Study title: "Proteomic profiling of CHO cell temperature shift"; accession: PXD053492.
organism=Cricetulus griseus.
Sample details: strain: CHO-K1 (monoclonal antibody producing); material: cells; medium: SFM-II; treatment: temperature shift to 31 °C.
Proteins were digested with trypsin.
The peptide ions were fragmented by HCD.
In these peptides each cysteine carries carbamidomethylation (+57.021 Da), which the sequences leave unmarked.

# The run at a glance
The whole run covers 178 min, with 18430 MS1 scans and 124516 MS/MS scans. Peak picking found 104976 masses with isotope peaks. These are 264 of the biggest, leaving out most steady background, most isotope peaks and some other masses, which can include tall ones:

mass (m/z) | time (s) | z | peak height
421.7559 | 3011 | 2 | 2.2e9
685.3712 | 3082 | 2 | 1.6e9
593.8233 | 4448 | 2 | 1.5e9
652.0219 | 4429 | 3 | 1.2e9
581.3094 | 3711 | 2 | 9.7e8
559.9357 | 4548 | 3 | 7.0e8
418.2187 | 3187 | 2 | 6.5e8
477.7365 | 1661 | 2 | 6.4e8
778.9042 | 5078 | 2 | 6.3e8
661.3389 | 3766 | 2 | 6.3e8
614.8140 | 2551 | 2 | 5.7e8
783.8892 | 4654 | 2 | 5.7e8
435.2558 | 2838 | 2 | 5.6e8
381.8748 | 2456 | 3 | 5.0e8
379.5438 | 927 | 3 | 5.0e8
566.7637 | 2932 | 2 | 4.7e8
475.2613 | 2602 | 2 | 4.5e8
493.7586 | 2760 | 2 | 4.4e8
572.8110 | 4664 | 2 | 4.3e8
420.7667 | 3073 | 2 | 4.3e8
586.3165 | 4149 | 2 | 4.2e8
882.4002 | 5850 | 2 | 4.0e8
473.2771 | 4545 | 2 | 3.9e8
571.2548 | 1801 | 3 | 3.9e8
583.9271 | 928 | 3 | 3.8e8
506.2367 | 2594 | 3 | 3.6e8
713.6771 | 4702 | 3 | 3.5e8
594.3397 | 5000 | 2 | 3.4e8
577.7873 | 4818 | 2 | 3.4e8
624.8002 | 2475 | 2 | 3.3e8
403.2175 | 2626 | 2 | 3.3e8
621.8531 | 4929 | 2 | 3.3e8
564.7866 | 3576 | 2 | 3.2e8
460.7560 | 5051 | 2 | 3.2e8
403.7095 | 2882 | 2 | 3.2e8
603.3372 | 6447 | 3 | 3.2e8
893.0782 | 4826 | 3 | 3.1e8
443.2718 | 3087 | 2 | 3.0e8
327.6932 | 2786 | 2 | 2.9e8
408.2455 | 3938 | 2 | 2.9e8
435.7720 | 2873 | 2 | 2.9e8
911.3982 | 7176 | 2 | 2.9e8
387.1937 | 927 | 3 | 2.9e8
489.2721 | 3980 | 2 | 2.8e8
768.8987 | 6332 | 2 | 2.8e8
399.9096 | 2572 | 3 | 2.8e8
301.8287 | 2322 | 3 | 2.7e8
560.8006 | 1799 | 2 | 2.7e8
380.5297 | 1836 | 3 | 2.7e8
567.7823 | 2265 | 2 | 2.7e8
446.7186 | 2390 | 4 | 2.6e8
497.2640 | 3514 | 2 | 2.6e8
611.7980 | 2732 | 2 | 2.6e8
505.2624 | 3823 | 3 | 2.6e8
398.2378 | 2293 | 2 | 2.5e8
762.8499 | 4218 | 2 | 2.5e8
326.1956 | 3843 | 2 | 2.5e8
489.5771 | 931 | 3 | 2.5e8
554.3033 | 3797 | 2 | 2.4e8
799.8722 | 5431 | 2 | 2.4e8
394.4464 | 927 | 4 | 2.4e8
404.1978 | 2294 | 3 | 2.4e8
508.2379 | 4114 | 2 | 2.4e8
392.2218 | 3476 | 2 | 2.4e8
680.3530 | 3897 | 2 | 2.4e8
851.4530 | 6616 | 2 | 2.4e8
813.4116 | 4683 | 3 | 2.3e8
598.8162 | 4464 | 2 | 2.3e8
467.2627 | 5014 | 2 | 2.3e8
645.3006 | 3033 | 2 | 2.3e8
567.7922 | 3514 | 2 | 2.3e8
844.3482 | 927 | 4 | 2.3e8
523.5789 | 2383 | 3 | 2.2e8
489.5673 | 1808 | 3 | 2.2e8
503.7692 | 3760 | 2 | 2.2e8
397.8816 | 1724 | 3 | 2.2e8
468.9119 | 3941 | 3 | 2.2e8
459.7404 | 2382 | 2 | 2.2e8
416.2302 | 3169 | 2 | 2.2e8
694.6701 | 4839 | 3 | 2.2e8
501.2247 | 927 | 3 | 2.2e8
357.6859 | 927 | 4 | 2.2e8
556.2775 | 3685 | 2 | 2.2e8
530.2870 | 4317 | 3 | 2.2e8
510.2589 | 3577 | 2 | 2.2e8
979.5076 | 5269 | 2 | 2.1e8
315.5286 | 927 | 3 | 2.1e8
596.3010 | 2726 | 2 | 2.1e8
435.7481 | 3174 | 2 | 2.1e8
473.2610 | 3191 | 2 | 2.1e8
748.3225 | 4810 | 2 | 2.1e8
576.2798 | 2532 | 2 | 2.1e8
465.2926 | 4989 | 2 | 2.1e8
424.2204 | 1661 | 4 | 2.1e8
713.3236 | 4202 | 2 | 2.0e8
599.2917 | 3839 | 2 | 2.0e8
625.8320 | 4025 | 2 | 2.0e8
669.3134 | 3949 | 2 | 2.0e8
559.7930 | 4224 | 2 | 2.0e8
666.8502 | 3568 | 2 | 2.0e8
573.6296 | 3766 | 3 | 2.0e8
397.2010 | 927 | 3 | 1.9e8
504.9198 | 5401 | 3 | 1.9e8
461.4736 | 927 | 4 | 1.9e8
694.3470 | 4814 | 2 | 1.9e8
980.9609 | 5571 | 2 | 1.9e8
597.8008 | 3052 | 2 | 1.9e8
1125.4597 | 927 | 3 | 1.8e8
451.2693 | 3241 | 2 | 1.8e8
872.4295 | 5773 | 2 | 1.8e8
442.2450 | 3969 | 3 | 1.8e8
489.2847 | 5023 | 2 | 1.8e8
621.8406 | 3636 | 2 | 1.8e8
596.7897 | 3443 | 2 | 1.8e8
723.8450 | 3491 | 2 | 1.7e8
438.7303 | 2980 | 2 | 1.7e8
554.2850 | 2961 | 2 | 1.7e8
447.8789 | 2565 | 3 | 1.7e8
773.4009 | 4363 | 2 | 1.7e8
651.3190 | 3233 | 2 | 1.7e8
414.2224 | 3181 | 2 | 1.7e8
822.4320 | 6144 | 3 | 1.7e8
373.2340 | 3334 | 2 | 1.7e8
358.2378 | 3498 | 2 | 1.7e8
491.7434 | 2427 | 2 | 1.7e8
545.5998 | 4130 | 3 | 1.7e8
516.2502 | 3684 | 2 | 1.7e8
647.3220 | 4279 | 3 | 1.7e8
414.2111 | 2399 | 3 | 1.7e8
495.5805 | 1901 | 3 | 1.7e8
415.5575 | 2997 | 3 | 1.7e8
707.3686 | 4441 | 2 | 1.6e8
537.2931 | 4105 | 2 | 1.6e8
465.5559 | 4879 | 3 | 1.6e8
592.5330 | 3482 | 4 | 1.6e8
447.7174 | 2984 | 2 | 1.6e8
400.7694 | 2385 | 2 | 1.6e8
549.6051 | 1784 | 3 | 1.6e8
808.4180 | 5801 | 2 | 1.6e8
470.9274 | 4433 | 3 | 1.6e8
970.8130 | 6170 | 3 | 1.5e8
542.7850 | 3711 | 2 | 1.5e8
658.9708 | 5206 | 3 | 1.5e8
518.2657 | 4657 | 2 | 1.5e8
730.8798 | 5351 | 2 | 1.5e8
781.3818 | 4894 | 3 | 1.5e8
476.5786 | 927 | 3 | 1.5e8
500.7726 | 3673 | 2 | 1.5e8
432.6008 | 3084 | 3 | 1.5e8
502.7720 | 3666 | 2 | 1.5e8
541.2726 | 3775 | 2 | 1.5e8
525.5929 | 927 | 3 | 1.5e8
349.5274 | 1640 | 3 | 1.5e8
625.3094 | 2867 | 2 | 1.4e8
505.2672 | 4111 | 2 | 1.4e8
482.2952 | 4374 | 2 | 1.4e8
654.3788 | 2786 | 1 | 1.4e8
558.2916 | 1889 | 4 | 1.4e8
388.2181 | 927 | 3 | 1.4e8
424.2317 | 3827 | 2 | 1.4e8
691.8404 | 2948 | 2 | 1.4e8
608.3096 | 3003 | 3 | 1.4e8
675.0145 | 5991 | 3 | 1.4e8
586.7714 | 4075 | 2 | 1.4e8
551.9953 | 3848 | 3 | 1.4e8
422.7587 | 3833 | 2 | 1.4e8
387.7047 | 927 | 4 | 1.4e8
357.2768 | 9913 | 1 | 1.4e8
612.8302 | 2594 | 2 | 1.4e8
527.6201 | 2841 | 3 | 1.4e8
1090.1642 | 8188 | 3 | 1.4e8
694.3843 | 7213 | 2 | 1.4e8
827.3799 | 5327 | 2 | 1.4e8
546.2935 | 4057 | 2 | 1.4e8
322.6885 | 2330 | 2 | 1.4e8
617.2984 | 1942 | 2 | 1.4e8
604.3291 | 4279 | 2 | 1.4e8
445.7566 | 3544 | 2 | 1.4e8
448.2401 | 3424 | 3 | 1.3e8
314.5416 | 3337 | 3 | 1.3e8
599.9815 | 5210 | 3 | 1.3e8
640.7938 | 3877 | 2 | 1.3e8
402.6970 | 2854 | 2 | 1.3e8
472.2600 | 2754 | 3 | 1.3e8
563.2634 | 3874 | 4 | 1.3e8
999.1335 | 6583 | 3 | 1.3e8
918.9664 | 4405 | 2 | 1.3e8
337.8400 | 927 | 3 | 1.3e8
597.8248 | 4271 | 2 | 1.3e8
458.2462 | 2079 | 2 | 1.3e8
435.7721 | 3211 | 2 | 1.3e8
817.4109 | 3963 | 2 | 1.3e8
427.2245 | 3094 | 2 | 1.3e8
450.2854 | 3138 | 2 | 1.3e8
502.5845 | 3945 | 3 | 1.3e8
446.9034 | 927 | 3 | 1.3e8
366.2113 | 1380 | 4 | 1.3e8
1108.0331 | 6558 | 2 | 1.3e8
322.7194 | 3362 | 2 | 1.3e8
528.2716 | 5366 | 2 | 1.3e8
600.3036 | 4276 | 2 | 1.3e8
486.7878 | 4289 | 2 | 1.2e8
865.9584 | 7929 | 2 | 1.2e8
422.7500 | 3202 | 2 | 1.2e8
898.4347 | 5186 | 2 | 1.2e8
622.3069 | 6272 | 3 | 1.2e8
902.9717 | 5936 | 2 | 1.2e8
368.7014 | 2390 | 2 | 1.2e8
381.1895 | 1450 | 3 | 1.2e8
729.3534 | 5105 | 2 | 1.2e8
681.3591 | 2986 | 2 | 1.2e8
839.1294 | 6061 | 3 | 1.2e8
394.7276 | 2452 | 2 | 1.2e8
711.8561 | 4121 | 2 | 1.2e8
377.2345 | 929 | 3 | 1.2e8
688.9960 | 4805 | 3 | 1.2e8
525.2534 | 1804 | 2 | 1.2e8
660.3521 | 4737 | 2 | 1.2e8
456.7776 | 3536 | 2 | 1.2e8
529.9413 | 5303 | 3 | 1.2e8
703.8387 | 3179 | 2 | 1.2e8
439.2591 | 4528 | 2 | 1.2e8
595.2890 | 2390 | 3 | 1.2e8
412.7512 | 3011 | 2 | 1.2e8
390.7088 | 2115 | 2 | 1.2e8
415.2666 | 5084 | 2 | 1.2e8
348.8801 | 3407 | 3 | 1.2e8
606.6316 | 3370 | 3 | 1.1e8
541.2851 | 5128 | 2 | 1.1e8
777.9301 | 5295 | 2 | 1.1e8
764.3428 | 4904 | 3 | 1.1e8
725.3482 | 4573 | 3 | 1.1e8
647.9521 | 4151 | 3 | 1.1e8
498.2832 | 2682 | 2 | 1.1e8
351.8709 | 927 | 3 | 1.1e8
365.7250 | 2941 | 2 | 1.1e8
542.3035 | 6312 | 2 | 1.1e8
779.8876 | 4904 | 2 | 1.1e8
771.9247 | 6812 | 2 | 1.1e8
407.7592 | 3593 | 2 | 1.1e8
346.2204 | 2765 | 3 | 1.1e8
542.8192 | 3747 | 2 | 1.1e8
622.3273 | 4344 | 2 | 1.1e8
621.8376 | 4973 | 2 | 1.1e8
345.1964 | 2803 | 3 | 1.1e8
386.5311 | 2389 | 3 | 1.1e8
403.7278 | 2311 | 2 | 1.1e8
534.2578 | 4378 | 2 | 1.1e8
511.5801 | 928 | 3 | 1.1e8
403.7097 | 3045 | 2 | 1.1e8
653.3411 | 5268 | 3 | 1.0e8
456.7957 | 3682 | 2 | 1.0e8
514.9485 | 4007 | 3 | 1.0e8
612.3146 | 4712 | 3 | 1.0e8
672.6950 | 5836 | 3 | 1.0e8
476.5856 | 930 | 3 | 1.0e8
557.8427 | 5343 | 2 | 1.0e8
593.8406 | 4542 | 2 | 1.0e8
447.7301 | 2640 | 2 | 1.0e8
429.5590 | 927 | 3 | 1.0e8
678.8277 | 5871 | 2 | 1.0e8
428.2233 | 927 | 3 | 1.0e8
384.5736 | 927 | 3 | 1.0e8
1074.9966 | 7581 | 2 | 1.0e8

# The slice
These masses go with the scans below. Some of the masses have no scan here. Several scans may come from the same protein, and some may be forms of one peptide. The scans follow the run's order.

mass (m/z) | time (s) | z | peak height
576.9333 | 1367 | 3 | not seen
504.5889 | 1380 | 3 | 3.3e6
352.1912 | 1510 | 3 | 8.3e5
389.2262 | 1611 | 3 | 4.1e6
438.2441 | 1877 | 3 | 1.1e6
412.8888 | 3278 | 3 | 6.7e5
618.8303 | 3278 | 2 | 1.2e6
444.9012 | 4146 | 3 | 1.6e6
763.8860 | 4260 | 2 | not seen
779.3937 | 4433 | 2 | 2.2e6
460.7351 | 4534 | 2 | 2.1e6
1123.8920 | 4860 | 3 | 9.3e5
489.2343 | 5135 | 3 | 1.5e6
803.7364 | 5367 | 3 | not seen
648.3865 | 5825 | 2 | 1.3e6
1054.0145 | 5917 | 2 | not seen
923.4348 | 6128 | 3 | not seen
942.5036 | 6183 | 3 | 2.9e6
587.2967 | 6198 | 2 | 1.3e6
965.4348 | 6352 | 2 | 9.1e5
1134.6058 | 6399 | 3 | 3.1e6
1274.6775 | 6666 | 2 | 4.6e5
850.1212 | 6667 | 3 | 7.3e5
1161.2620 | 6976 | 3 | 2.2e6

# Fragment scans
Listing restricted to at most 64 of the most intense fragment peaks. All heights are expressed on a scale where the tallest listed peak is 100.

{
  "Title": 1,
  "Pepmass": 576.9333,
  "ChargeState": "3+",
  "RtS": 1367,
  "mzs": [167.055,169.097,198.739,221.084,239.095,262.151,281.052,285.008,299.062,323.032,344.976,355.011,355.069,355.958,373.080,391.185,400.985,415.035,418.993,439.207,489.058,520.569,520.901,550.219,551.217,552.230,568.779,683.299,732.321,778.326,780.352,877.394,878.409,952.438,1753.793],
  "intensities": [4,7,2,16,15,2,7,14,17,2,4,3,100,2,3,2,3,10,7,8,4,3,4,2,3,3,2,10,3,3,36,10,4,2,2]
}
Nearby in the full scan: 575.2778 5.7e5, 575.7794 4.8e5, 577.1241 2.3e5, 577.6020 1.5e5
Sequence: APPPGSESQPPPCHGGR isolated at M+1
Confidence: probable, 85%
Source protein: Ras and Rab interactor 2 isoform X1 (Rin2, A0A9J7G8E0)
Matched peaks:
169.097: b2
439.207: y8^2+
520.569: y15^3+
520.901: y15^3+ 13C
683.299: y6
780.352: y7
877.394: y8

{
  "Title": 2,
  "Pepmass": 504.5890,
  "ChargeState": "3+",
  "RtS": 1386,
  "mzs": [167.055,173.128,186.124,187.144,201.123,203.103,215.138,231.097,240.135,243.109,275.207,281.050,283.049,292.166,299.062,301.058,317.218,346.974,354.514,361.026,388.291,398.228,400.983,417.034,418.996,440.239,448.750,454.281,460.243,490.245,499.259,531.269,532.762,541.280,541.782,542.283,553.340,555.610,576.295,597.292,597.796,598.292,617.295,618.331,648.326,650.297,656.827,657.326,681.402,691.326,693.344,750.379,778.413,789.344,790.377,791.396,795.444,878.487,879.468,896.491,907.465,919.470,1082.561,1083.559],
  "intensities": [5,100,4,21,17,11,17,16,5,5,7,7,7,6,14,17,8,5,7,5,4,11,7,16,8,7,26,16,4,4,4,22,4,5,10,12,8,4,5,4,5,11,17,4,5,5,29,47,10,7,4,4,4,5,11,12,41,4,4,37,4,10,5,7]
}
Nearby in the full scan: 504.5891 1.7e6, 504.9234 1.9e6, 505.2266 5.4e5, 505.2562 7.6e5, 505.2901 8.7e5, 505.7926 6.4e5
Sequence: TVTEYKVDEDGKK
Confidence: probable, 90%
Source protein: Eukaryotic translation initiation factor 3 subunit G (Eif3g, G3H6E1)
Matched peaks:
173.128: a2
201.123: b2
275.207: y2
532.762: y9-NH3^2+
541.280: y9^2+
576.295: y5
597.292: y10-NH3^2+
597.796: y10-NH3^2+ 13C
691.326: y6
Further peaks fit a co-eluting peptide: ITNQVHGLK [z=2] - b2 215.138, y3 317.218, y6 681.402, y7 795.444, y8 896.491

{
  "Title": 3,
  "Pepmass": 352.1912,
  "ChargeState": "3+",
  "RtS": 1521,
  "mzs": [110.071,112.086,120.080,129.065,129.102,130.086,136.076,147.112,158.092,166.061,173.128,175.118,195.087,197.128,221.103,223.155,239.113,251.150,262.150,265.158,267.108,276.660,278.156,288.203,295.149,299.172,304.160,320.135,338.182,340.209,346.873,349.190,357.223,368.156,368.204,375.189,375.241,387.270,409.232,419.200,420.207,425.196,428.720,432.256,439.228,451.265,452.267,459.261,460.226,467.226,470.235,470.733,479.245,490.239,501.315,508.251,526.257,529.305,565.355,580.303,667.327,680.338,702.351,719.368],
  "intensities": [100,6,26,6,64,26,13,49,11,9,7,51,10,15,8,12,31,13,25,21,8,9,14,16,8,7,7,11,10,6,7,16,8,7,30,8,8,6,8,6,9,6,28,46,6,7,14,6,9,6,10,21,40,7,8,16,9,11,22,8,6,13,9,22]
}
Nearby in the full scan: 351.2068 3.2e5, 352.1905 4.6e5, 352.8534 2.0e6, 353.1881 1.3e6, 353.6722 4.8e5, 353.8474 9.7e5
Sequence: SLHTSPGLSR
Confidence: confident, 99%
Source protein: Ras and Rab interactor 2 isoform X1 (Rin2, A0A9J7G8E0)
Matched peaks:
110.071: immonium H
112.086: immonium R-NH3
158.092: y1-NH3
173.128: a2
175.118: y1
262.150: y2
265.158: y5^2+
338.182: b3
357.223: y3-H2O
375.241: y3
432.256: y4
439.228: b4
508.251: b5-H2O
526.257: b5
529.305: y5
680.338: b7

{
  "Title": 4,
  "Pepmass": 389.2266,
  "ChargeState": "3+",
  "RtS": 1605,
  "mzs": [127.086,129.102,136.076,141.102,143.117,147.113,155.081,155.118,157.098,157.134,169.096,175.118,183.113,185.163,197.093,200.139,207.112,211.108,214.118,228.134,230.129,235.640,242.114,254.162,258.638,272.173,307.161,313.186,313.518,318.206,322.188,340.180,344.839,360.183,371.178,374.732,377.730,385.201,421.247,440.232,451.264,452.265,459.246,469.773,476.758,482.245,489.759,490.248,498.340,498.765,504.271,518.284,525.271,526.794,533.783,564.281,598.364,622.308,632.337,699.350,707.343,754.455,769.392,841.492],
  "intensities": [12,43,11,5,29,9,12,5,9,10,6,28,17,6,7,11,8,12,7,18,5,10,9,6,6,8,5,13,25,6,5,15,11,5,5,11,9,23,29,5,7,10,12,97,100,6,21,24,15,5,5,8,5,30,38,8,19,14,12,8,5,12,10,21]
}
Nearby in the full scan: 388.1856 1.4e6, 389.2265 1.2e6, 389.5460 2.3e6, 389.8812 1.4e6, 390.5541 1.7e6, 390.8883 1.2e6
Sequence: INPSGVKPTPR
Confidence: confident, 99%
Source protein: Kelch domain containing 4 (Klhdc4, G3GRV0)
Matched peaks:
175.118: y1
200.139: a2
211.108: b2-NH3
228.134: b2
235.640: y4^2+
242.114: int(PSG)
254.162: y2-H2O
272.173: y2
313.518: y9^3+
377.730: y7^2+
421.247: y8^2+
452.265: y4-H2O
469.773: y9^2+
518.284: y10-NH3^2+
526.794: y10^2+
598.364: y5
754.455: y7
841.492: y8

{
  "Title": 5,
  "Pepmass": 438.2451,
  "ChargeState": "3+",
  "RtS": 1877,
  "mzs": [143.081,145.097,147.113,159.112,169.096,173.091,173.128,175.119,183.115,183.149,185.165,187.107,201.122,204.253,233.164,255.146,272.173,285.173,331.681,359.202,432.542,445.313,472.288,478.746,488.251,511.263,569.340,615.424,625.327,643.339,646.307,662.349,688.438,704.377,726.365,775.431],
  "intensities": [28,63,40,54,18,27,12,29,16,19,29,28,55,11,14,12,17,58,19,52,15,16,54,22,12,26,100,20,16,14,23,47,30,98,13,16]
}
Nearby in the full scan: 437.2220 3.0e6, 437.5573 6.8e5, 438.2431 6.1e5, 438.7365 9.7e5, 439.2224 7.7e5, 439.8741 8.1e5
Sequence: AAVKGESTPLSPR
Confidence: confident, 99%
Source protein: Rho guanine nucleotide exchange factor 40 (H671_1g2249, A0A061IP88)
Matched peaks:
143.081: b2
175.119: y1
255.146: y2-NH3
272.173: y2
285.173: y5^2+
359.202: y3
472.288: y4
569.340: y5
625.327: b7-H2O
643.339: b7

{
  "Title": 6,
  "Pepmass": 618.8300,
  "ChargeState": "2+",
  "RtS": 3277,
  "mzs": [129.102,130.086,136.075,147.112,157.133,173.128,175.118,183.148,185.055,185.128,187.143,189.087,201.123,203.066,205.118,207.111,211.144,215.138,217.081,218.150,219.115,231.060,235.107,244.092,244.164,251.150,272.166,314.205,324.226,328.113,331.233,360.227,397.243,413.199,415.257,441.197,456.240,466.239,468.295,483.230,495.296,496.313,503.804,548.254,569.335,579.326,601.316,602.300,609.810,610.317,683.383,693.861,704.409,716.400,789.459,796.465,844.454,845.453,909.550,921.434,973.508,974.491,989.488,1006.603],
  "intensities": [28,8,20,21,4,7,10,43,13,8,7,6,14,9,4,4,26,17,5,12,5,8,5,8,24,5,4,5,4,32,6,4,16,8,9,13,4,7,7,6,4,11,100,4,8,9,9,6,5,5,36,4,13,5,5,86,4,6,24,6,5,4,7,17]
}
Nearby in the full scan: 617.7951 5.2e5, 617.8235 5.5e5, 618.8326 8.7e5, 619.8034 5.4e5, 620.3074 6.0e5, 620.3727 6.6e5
Sequence: DDPIINTHLAK
Confidence: confident, 99%
Source protein: 26S proteasome non-ATPase regulatory subunit 11 (Psmd11, A0A8C2M5J1)
Matched peaks:
129.102: y1-H2O
130.086: y1-NH3
147.112: y1
157.133: int(LA-CO)
183.148: int(PI-CO)
185.128: int(LA)
201.123: y2-NH3
203.066: a2
211.144: int(PI)
218.150: y2
231.060: b2
251.150: int(HL)
314.205: y3-NH3
324.226: int(PII)
328.113: b3
331.233: y3
413.199: a4
441.197: b4
466.239: int(INTH)
468.295: y4
495.296: y9-NH3^2+
503.804: y9^2+
569.335: y5
610.317: precursor-NH3^2+
683.383: y6
796.465: y7
909.550: y8
1006.603: y9

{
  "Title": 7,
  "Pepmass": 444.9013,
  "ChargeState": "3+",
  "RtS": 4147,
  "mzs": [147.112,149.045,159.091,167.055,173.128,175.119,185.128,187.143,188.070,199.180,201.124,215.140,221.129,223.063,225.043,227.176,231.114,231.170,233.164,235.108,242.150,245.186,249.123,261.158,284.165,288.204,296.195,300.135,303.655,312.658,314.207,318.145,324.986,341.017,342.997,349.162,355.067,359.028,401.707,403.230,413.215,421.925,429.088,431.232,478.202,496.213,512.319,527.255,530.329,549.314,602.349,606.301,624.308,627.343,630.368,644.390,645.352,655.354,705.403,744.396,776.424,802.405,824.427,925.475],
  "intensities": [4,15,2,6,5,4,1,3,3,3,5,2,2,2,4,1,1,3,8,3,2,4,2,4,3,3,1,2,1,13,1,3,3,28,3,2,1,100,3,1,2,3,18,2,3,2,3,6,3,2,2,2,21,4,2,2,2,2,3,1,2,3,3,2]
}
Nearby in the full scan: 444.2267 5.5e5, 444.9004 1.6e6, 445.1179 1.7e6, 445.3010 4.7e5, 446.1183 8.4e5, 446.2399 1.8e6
Sequence: LFFTSIPGGHEK
Confidence: confident, 99%
Source protein: Protein CUSTOS (CUNH12orf43, A0A9J7FZM6)
Matched peaks:
147.112: y1
233.164: a2
261.158: b2
303.655: y6-H2O^2+
312.658: y6^2+
413.215: y3
527.255: y5
606.301: y6-H2O
624.308: y6
824.427: y8
925.475: y9

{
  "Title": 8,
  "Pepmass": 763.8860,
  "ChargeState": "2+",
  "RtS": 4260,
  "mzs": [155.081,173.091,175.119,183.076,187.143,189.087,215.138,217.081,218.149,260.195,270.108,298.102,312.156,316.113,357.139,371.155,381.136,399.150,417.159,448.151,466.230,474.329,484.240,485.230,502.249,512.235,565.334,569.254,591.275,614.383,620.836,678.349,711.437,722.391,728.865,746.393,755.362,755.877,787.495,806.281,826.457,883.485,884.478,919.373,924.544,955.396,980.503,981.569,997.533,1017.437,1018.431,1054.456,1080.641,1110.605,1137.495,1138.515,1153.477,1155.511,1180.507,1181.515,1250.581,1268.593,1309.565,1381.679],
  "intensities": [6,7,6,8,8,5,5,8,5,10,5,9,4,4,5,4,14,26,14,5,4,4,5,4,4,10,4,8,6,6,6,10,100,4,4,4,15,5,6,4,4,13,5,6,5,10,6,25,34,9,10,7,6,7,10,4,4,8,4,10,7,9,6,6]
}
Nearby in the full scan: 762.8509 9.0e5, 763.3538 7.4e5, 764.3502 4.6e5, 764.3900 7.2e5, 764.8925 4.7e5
Sequence: EADTINGDPPSLGIK
Confidence: confident, 99%
Source protein: Protein CUSTOS (CUNH12orf43, A0A9J7FZM6)
Matched peaks:
173.091: a2
183.076: b2-H2O
187.143: int(TI-CO)
189.087: int(DT-CO)
215.138: int(TI)
217.081: int(DT)
260.195: y2
270.108: int(GDP)
298.102: b3-H2O
316.113: b3
399.150: b4-H2O
417.159: b4
512.235: b5-H2O
565.334: int(PPSLGI)
614.383: y6
711.437: y7
755.362: precursor-NH3^2+
826.457: y8
883.485: y9
980.503: y10-NH3
997.533: y10
1110.605: y11

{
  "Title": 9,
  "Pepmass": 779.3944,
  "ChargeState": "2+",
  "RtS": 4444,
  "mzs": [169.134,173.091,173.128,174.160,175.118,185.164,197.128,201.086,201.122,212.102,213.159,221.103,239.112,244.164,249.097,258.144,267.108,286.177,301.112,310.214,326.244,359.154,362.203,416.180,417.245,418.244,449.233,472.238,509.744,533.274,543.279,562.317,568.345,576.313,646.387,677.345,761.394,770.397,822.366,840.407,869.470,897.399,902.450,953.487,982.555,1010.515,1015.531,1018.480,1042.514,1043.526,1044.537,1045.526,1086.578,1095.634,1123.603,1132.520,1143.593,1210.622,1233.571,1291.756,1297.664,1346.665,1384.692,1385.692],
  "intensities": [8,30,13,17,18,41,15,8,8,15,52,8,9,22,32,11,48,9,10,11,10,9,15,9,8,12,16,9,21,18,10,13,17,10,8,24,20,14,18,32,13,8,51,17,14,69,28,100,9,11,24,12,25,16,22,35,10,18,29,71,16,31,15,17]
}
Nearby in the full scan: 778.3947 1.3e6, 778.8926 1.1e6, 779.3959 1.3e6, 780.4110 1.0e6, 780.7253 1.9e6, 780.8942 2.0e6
Sequence: TASSSLGLYDLSSQK isolated at M+1
Confidence: confident, 99%
Source protein: Ribosomal RNA processing protein 1 homolog B isoform X2 (Rrp1b, A0A8C2LUX2)
Matched peaks:
173.091: b2
258.144: y2-NH3
362.203: y3
416.180: b5-H2O
449.233: y4
562.317: y5
677.345: y6
840.407: y7
953.487: y8
1010.515: y9
1123.603: y10
1210.622: y11
1297.664: y12
1384.692: y13
1385.692: y13 13C

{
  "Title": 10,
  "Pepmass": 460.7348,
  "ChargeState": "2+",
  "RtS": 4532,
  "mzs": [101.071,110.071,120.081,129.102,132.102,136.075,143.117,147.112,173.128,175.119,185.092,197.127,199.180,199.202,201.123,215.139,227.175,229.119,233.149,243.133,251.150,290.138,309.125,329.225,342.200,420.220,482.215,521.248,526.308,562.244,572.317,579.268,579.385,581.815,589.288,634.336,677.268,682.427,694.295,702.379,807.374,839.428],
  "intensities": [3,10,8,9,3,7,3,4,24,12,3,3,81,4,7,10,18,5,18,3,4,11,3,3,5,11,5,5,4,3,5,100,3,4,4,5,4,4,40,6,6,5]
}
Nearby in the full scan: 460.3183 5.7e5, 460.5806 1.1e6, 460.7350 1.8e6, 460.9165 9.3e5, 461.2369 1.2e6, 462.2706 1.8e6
Sequence: LIDPFCR
Confidence: confident, 99%
Source protein: Ribosomal RNA processing protein 1 homolog B isoform X2 (Rrp1b, A0A8C2LUX2)
Matched peaks:
120.081: immonium F
175.119: y1
199.180: a2
201.123: int(ID-CO)
227.175: b2
229.119: int(ID)
290.138: y4^2+
342.200: b3
482.215: y3
562.244: y4-NH3
579.268: y4
677.268: y5-NH3
694.295: y5
807.374: y6

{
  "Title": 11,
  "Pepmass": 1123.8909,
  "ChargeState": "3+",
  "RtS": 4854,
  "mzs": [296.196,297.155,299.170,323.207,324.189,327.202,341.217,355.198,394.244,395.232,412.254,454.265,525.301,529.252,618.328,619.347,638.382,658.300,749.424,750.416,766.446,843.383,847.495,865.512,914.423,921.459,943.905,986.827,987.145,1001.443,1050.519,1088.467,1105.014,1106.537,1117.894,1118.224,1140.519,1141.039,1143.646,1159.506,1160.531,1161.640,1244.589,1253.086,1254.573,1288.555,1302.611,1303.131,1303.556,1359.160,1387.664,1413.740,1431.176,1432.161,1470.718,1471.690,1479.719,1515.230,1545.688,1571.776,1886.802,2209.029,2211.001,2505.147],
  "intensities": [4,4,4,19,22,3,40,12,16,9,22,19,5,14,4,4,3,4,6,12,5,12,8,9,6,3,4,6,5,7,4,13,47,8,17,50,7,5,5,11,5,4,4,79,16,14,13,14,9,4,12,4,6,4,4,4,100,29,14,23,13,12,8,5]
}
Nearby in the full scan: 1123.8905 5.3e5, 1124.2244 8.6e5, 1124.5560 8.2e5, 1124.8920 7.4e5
Sequence: QVLAPSGLVPQAPPKPEDSAVEASSAGQEPCPR
Confidence: confident, 99%
Source protein: Kelch domain containing 4 (Klhdc4, G3GRV0)
Matched peaks:
297.155: int(PQA)
323.207: b3-H2O
324.189: b3-NH3
341.217: b3
355.198: int(KPE)
394.244: b4-H2O
395.232: b4-NH3
412.254: b4
454.265: int(PSGLV)
529.252: y4
658.300: y5
749.424: b8-NH3
766.446: b8
843.383: y7
847.495: b9-H2O
865.512: b9
914.423: y8
943.905: y18^2+
1001.443: y9
1088.467: y10
1105.014: y21^2+
1117.894: precursor-H2O^3+
1118.224: precursor-NH3^3+
1140.519: y22^2+
1143.646: b12-H2O
1159.506: y11
1161.640: b12
1244.589: y24-NH3^2+
1253.086: y24^2+
1288.555: y12
1302.611: y25^2+
1359.160: y26^2+
1387.664: y27^2+
1431.176: y28^2+
1470.718: y29-H2O^2+
1479.719: y29^2+
1515.230: y30^2+
1545.688: y15
1571.776: y31^2+
1886.802: y18
2209.029: y21
2505.147: y24

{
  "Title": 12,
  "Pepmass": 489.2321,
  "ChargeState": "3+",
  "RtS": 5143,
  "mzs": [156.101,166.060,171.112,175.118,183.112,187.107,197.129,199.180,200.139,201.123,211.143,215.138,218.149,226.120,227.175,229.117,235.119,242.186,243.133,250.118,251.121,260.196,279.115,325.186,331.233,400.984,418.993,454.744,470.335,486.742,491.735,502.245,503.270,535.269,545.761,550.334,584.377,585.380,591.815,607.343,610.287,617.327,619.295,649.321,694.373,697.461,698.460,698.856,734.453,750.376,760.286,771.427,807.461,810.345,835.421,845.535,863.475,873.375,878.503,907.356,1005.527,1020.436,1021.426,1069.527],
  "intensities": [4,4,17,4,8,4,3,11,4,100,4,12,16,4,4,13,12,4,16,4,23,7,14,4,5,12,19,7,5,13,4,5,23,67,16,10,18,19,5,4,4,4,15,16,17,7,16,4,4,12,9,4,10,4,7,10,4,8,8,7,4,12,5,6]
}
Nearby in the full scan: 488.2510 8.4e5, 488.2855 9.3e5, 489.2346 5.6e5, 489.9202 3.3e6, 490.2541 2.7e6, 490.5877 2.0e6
Sequence: no confident match

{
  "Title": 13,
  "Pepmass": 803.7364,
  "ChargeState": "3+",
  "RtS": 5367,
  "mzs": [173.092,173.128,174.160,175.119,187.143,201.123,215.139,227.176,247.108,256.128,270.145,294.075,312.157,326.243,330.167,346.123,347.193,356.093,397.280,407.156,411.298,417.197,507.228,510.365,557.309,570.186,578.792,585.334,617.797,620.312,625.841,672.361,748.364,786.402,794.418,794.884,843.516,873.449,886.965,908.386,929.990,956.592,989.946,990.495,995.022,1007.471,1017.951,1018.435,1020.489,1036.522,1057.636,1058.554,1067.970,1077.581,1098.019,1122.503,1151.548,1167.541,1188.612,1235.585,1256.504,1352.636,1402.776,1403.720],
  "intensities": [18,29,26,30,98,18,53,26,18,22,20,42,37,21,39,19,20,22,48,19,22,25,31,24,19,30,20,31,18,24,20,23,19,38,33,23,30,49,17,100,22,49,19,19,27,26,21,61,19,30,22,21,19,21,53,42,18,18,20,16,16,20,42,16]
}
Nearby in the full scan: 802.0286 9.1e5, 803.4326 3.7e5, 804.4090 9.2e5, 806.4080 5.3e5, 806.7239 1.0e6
Sequence: TLLVRPYITTEDVCQLCAEK
Confidence: confident, 99%
Source protein: Ras and Rab interactor 2 isoform X1 (Rin2, A0A9J7G8E0)
Matched peaks:
187.143: a2
215.139: b2
326.243: int(LLV)
330.167: y3-NH3
346.123: int(TED)
347.193: y3
507.228: y4
620.312: y5
748.364: y6
843.516: b7
886.965: b15-NH3^2+
908.386: y7
956.592: b8
1007.471: y8
1057.636: b9
1122.503: y9
1402.776: b12

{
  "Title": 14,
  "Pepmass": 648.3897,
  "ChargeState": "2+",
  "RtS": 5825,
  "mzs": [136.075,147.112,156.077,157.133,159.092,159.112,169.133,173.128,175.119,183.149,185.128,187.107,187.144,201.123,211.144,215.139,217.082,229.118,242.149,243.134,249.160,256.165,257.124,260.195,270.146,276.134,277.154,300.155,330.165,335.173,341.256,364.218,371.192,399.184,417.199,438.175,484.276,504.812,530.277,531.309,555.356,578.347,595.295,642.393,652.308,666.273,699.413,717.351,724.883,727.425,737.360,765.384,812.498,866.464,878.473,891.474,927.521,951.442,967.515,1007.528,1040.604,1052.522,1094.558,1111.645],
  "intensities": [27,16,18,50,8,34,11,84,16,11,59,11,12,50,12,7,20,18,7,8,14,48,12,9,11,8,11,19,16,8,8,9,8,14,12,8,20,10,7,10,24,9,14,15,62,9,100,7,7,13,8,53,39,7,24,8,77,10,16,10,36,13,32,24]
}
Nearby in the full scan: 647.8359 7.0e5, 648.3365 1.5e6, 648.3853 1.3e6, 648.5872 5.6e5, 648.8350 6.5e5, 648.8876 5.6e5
Sequence: ALALDLGSPAVLR
Confidence: probable, 90%
Source protein: Rho guanine nucleotide exchange factor 40 (H671_1g2249, A0A061IP88)
Matched peaks:
157.133: a2
175.119: y1
185.128: b2
256.165: b3
300.155: int(ALD)
484.276: b5
555.356: y5
642.393: y6
699.413: y7
812.498: y8
927.521: y9
1040.604: y10
1111.645: y11

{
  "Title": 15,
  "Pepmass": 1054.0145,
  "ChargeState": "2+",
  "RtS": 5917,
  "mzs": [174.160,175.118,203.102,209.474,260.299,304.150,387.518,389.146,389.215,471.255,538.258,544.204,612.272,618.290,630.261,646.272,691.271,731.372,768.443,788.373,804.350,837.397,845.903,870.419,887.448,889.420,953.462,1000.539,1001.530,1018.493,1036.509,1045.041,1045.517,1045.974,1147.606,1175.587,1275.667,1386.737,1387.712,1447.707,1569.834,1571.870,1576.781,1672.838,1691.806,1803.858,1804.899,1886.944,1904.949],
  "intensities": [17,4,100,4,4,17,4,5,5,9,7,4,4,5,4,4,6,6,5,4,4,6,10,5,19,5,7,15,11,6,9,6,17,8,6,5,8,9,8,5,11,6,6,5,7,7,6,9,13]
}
Sequence: IKNDPYGVIFQNGEDLTPS
Confidence: confident, 99%
Source protein: Ras and Rab interactor 2 isoform X1 (Rin2, A0A9J7G8E0)
Matched peaks:
203.102: y2
304.150: y3
389.215: int(IFQ)
471.255: b4
731.372: b6
837.397: b15-NH3^2+
845.903: b15^2+
870.419: b8-NH3
887.448: b8
1000.539: b9
1045.517: precursor-NH3^2+
1147.606: b10
1275.667: b11
1803.858: b16
1886.944: b17-H2O
1904.949: b17

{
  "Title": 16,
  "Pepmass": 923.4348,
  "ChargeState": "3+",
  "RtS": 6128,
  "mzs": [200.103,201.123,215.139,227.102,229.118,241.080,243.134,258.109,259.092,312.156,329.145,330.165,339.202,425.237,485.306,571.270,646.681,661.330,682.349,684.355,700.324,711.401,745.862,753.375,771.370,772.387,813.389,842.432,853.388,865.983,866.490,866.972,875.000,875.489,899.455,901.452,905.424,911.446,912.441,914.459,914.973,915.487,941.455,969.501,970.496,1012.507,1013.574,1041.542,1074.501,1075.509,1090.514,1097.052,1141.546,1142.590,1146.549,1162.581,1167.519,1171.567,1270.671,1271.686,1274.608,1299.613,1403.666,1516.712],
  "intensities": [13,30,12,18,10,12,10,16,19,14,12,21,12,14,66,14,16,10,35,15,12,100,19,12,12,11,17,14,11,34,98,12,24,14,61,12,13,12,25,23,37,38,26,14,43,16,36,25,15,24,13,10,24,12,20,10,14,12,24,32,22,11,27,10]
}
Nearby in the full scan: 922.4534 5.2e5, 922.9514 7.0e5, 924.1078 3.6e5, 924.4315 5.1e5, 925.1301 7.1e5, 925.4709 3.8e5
Sequence: QAIEELEGAAEAQEEEAAGMPEPLQK
Confidence: confident, 98%
Source protein: Rho guanine nucleotide exchange factor 40 (H671_1g2249, A0A061IP88)
Matched peaks:
200.103: b2
258.109: int(EGA)
329.145: int(EAQ)
339.202: int(PLQ)
485.306: y4
571.270: b5
684.355: b6
711.401: y6
813.389: b7
842.432: y7
853.388: b8-NH3
899.455: y8
905.424: y17-H2O^2+
941.455: b9
970.496: y9
1012.507: b10
1041.542: y10
1090.514: y21-H2O^2+
1141.546: b11
1299.613: y12

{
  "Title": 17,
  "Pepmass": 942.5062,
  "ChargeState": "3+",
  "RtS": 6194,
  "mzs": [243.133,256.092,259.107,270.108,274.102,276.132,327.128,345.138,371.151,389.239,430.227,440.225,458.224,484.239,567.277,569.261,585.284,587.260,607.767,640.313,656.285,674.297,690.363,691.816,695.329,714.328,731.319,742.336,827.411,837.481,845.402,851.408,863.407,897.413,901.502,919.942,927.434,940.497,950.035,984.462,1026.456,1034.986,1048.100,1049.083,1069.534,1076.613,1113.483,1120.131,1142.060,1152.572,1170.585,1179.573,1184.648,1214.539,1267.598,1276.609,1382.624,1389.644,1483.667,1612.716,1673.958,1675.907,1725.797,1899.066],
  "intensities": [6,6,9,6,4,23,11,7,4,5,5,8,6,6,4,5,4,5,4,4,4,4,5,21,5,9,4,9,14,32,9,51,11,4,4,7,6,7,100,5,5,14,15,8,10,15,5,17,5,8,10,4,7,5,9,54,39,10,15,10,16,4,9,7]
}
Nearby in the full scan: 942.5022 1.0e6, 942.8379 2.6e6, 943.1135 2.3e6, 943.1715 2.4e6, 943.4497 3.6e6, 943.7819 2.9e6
Sequence: GESALESGPVPGAPGGGPVHAVTVVTLLEK
Confidence: probable, 90%
Source protein: Caveolae associated 3 (Cavin3, A0A3L7I0Y6)
Matched peaks:
256.092: b3-H2O
274.102: b3
327.128: b4-H2O
345.138: b4
389.239: y3
430.227: a5
458.224: b5
569.261: b6-H2O
587.260: b6
656.285: b7-H2O
674.297: b7
731.319: b8
837.481: y17^2+
901.502: y19^2+
927.434: b10
950.035: y20^2+
1048.100: y22^2+
1076.613: y23^2+
1120.131: y24^2+
1184.648: y25^2+
1673.958: y17
1899.066: y20
Further peaks fit a co-eluting peptide: FQPGDTLTEILETPATSEQEAEHQR [z=3] - b2 276.132, y5 640.313, y7 897.413, y8 1026.456, y9 1113.483, y10 1214.539, y12 1382.624, y13 1483.667, y14 1612.716, y15 1725.797

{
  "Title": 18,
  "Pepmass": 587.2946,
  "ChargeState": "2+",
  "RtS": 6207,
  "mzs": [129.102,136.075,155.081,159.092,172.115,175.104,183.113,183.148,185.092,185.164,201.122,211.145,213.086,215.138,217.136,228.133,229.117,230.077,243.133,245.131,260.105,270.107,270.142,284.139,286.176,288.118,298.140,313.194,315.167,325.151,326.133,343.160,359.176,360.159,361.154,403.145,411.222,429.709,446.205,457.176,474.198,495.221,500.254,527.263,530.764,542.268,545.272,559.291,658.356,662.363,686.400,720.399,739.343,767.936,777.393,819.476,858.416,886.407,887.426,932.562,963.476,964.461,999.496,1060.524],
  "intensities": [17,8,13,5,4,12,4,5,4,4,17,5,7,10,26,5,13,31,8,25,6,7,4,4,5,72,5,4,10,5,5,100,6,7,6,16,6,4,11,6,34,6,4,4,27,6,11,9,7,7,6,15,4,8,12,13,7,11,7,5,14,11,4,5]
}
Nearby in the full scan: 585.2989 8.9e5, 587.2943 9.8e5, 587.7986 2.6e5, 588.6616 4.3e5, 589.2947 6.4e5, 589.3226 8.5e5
Sequence: VCTLAIIDPGD
Confidence: confident, 99%
Source protein: Large ribosomal subunit protein eL30 (Rpl30, A0A8C2MLW9)
Matched peaks:
260.105: b2
270.107: y3-H2O
288.118: y3
361.154: b3
403.145: y4
527.263: b5-H2O
545.272: b5
658.356: b6

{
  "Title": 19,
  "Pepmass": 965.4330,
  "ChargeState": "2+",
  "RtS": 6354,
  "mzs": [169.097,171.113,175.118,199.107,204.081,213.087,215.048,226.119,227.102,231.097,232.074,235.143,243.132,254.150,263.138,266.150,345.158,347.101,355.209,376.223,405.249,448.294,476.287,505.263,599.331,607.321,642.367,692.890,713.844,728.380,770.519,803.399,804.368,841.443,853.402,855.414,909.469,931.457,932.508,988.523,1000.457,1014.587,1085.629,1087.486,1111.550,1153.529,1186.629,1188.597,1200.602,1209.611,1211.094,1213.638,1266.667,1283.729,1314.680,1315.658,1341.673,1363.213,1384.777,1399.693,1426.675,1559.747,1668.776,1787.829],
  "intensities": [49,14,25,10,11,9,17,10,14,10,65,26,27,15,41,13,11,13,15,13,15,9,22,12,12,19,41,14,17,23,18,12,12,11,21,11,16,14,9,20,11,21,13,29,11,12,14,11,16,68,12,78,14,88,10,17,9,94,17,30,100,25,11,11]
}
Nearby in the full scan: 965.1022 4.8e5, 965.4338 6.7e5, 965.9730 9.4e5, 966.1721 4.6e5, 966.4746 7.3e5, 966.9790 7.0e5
Sequence: unidentified
Seems to contain ions of: APPPLPPVYSMETETPTAEDIQLLKR [z=3] - b2 169.097, y1 175.118, b3 266.150, b5 476.287, y6 770.519, y9 1085.629, y11 1283.729, y12 1384.777

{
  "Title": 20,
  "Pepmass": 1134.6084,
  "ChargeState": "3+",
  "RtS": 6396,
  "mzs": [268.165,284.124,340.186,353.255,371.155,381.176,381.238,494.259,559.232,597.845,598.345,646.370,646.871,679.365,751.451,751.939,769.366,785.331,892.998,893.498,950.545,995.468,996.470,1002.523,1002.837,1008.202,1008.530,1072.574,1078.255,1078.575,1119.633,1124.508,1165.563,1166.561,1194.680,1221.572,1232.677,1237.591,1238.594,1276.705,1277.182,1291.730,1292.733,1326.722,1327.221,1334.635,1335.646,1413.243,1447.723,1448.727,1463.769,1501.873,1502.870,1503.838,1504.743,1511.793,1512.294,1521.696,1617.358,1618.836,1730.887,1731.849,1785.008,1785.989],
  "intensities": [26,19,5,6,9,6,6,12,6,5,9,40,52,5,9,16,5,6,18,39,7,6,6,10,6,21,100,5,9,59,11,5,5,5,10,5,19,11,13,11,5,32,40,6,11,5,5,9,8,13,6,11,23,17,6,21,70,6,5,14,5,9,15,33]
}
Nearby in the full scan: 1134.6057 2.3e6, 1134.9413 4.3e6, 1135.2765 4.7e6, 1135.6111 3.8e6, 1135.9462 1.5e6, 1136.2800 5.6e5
Sequence: GIPLPTGDTSPEPELLPGEPLPPPKEVINGNVK
Confidence: possible, 60%
Source protein: Eukaryotic translation initiation factor 3 subunit G (Eif3g, G3H6E1), if the peptide is right
Matched peaks:
268.165: b3
597.845: y11^2+
646.370: y12^2+
646.871: y12^2+ 13C
892.998: y17^2+
893.498: y17^2+ 13C
1165.563: b12
1166.561: b12 13C
1194.680: y11
1291.730: y12
1292.733: y12 13C
1501.873: y14
1504.743: b15
1785.008: y17

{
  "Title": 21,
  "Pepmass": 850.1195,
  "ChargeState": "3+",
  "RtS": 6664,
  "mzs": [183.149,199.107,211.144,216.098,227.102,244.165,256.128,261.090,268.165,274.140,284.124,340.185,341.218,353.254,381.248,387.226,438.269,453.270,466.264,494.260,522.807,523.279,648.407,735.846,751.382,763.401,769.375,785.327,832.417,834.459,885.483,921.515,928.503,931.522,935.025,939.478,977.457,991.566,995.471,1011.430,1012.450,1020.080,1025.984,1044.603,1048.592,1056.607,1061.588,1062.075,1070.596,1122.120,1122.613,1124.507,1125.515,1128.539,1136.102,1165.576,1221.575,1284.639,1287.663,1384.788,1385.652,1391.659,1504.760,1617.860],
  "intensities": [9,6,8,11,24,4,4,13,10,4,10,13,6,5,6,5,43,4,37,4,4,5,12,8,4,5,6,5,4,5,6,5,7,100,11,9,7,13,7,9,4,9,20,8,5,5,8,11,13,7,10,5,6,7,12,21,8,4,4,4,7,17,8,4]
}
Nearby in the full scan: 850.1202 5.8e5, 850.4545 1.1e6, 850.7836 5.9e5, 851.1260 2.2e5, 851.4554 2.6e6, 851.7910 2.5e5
Sequence: GIPLPTGDTSPEPELLPGEPLPPPK
Confidence: confident, 99%
Source protein: Eukaryotic translation initiation factor 3 subunit G (Eif3g, G3H6E1)
Matched peaks:
183.149: int(IP-CO)
199.107: int(PT)
211.144: int(IP)
227.102: int(PE)
244.165: y2
256.128: int(PTG)
268.165: b3
284.124: int(PGE)
340.185: int(PEL)
341.218: y3
353.254: a4
381.248: b4
438.269: y4
453.270: int(PELL)
466.264: y9^2+
494.260: int(PGEPL)
522.807: y10^2+
648.407: y6
834.459: y8
931.522: y9
939.478: b10
1044.603: y10
1165.576: b12
1391.659: b14
1504.760: b15

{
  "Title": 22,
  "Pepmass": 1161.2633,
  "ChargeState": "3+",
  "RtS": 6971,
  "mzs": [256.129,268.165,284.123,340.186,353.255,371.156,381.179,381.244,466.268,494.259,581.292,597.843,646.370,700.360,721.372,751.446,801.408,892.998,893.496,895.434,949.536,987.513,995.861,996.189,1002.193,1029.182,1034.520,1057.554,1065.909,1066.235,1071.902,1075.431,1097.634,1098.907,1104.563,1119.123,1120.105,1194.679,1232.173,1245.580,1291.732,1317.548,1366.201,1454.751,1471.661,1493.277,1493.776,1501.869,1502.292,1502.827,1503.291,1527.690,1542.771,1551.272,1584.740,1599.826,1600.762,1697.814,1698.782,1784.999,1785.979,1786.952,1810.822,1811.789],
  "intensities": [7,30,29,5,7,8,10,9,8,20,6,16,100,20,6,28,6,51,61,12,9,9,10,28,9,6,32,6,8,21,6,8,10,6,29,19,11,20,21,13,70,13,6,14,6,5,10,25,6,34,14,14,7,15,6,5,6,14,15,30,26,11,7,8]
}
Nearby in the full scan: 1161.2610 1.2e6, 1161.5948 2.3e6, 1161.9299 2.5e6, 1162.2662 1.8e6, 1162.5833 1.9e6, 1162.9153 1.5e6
Sequence: GIPLPTGDTS[Phospho]PEPELLPGEPLPPPKEVINGNVK
Confidence: probable, 85%
Source protein: Eukaryotic translation initiation factor 3 subunit G (Eif3g, G3H6E1)
Matched peaks:
256.129: int(PTG)
268.165: b3
284.123: int(PGE)
340.186: int(PEL)
353.255: a4
371.156: int(PTGD)
381.244: b4
466.268: int(PLPTG)
494.259: int(PGEPL)
581.292: int(PLPTGD)
597.843: y11^2+
646.370: y12^2+
751.446: y14^2+
892.998: y17^2+
893.496: y17^2+ 13C
949.536: y18^2+
1097.634: y10
1104.563: y31^3+
1119.123: y21^2+
1194.679: y11
1232.173: y23^2+
1291.732: y12
1366.201: y25^2+
1501.869: y14
1502.292: y29-H3PO4^2+
1542.771: y29-NH3^2+
1551.272: y29^2+
1599.826: b16-H3PO4
1697.814: b16
1784.999: y17

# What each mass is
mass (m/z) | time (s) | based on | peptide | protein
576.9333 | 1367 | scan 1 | APPPGSESQPPPCHGGR isolated at M+1 | Rin2
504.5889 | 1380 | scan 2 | TVTEYKVDEDGKK | Eif3g
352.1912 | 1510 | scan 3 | SLHTSPGLSR | Rin2
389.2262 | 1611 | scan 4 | INPSGVKPTPR | Klhdc4
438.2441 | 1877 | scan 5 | AAVKGESTPLSPR | Rho guanine nucleotide exchange factor 40 (A0A061IP88)
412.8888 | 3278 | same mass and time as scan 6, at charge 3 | DDPIINTHLAK | Psmd11
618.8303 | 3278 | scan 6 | DDPIINTHLAK | Psmd11
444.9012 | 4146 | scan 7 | LFFTSIPGGHEK | CUNH12orf43
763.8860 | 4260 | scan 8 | EADTINGDPPSLGIK | CUNH12orf43
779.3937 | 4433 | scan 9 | TASSSLGLYDLSSQK isolated at M+1 | Rrp1b
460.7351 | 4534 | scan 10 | LIDPFCR | Rrp1b
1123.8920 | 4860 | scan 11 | QVLAPSGLVPQAPPKPEDSAVEASSAGQEPCPR | Klhdc4
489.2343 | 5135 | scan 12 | not assigned | -
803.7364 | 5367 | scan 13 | TLLVRPYITTEDVCQLCAEK | Rin2
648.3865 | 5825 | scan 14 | ALALDLGSPAVLR | Rho guanine nucleotide exchange factor 40 (A0A061IP88)
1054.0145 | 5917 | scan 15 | IKNDPYGVIFQNGEDLTPS | Rin2
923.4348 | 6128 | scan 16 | QAIEELEGAAEAQEEEAAGMPEPLQK | Rho guanine nucleotide exchange factor 40 (A0A061IP88)
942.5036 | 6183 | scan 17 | GESALESGPVPGAPGGGPVHAVTVVTLLEK | Cavin3
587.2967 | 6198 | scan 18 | VCTLAIIDPGD | Rpl30
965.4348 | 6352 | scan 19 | not assigned | -
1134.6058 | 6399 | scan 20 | GIPLPTGDTSPEPELLPGEPLPPPKEVINGNVK (uncertain) | Eif3g, if the peptide is right
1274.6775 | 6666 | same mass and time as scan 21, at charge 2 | GIPLPTGDTSPEPELLPGEPLPPPK | Eif3g
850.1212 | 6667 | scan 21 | GIPLPTGDTSPEPELLPGEPLPPPK | Eif3g
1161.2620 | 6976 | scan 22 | GIPLPTGDTS[Phospho]PEPELLPGEPLPPPKEVINGNVK | Eif3g

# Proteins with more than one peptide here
- Scans 1, 3, 13 and 15: 4 peptides of Ras and Rab interactor 2 isoform X1 (Rin2, A0A9J7G8E0). These scans cover residues 318-327, 417-433, 813-832 and 883-901 of its 901 residues.
- Scans 2, 21 and 22: 3 peptides of Eukaryotic translation initiation factor 3 subunit G (Eif3g, G3H6E1). These scans cover residues 33-78 of its 320 residues. Scan 20 may belong here too.
- Scans 4 and 11: 2 peptides of Kelch domain containing 4 (Klhdc4, G3GRV0). These scans cover residues 286-296 and 400-432 of its 589 residues.
- Scans 5, 14 and 16: 3 peptides of Rho guanine nucleotide exchange factor 40 (H671_1g2249, A0A061IP88). These scans cover residues 386-398, 692-717 and 920-932 of its 1522 residues.
- Scans 7 and 8: 2 peptides of Protein CUSTOS (CUNH12orf43, A0A9J7FZM6). These scans cover residues 126-137 and 218-232 of its 262 residues.
- Scans 9 and 10: 2 peptides of Ribosomal RNA processing protein 1 homolog B isoform X2 (Rrp1b, A0A8C2LUX2). These scans cover residues 192-198 and 566-580 of its 745 residues.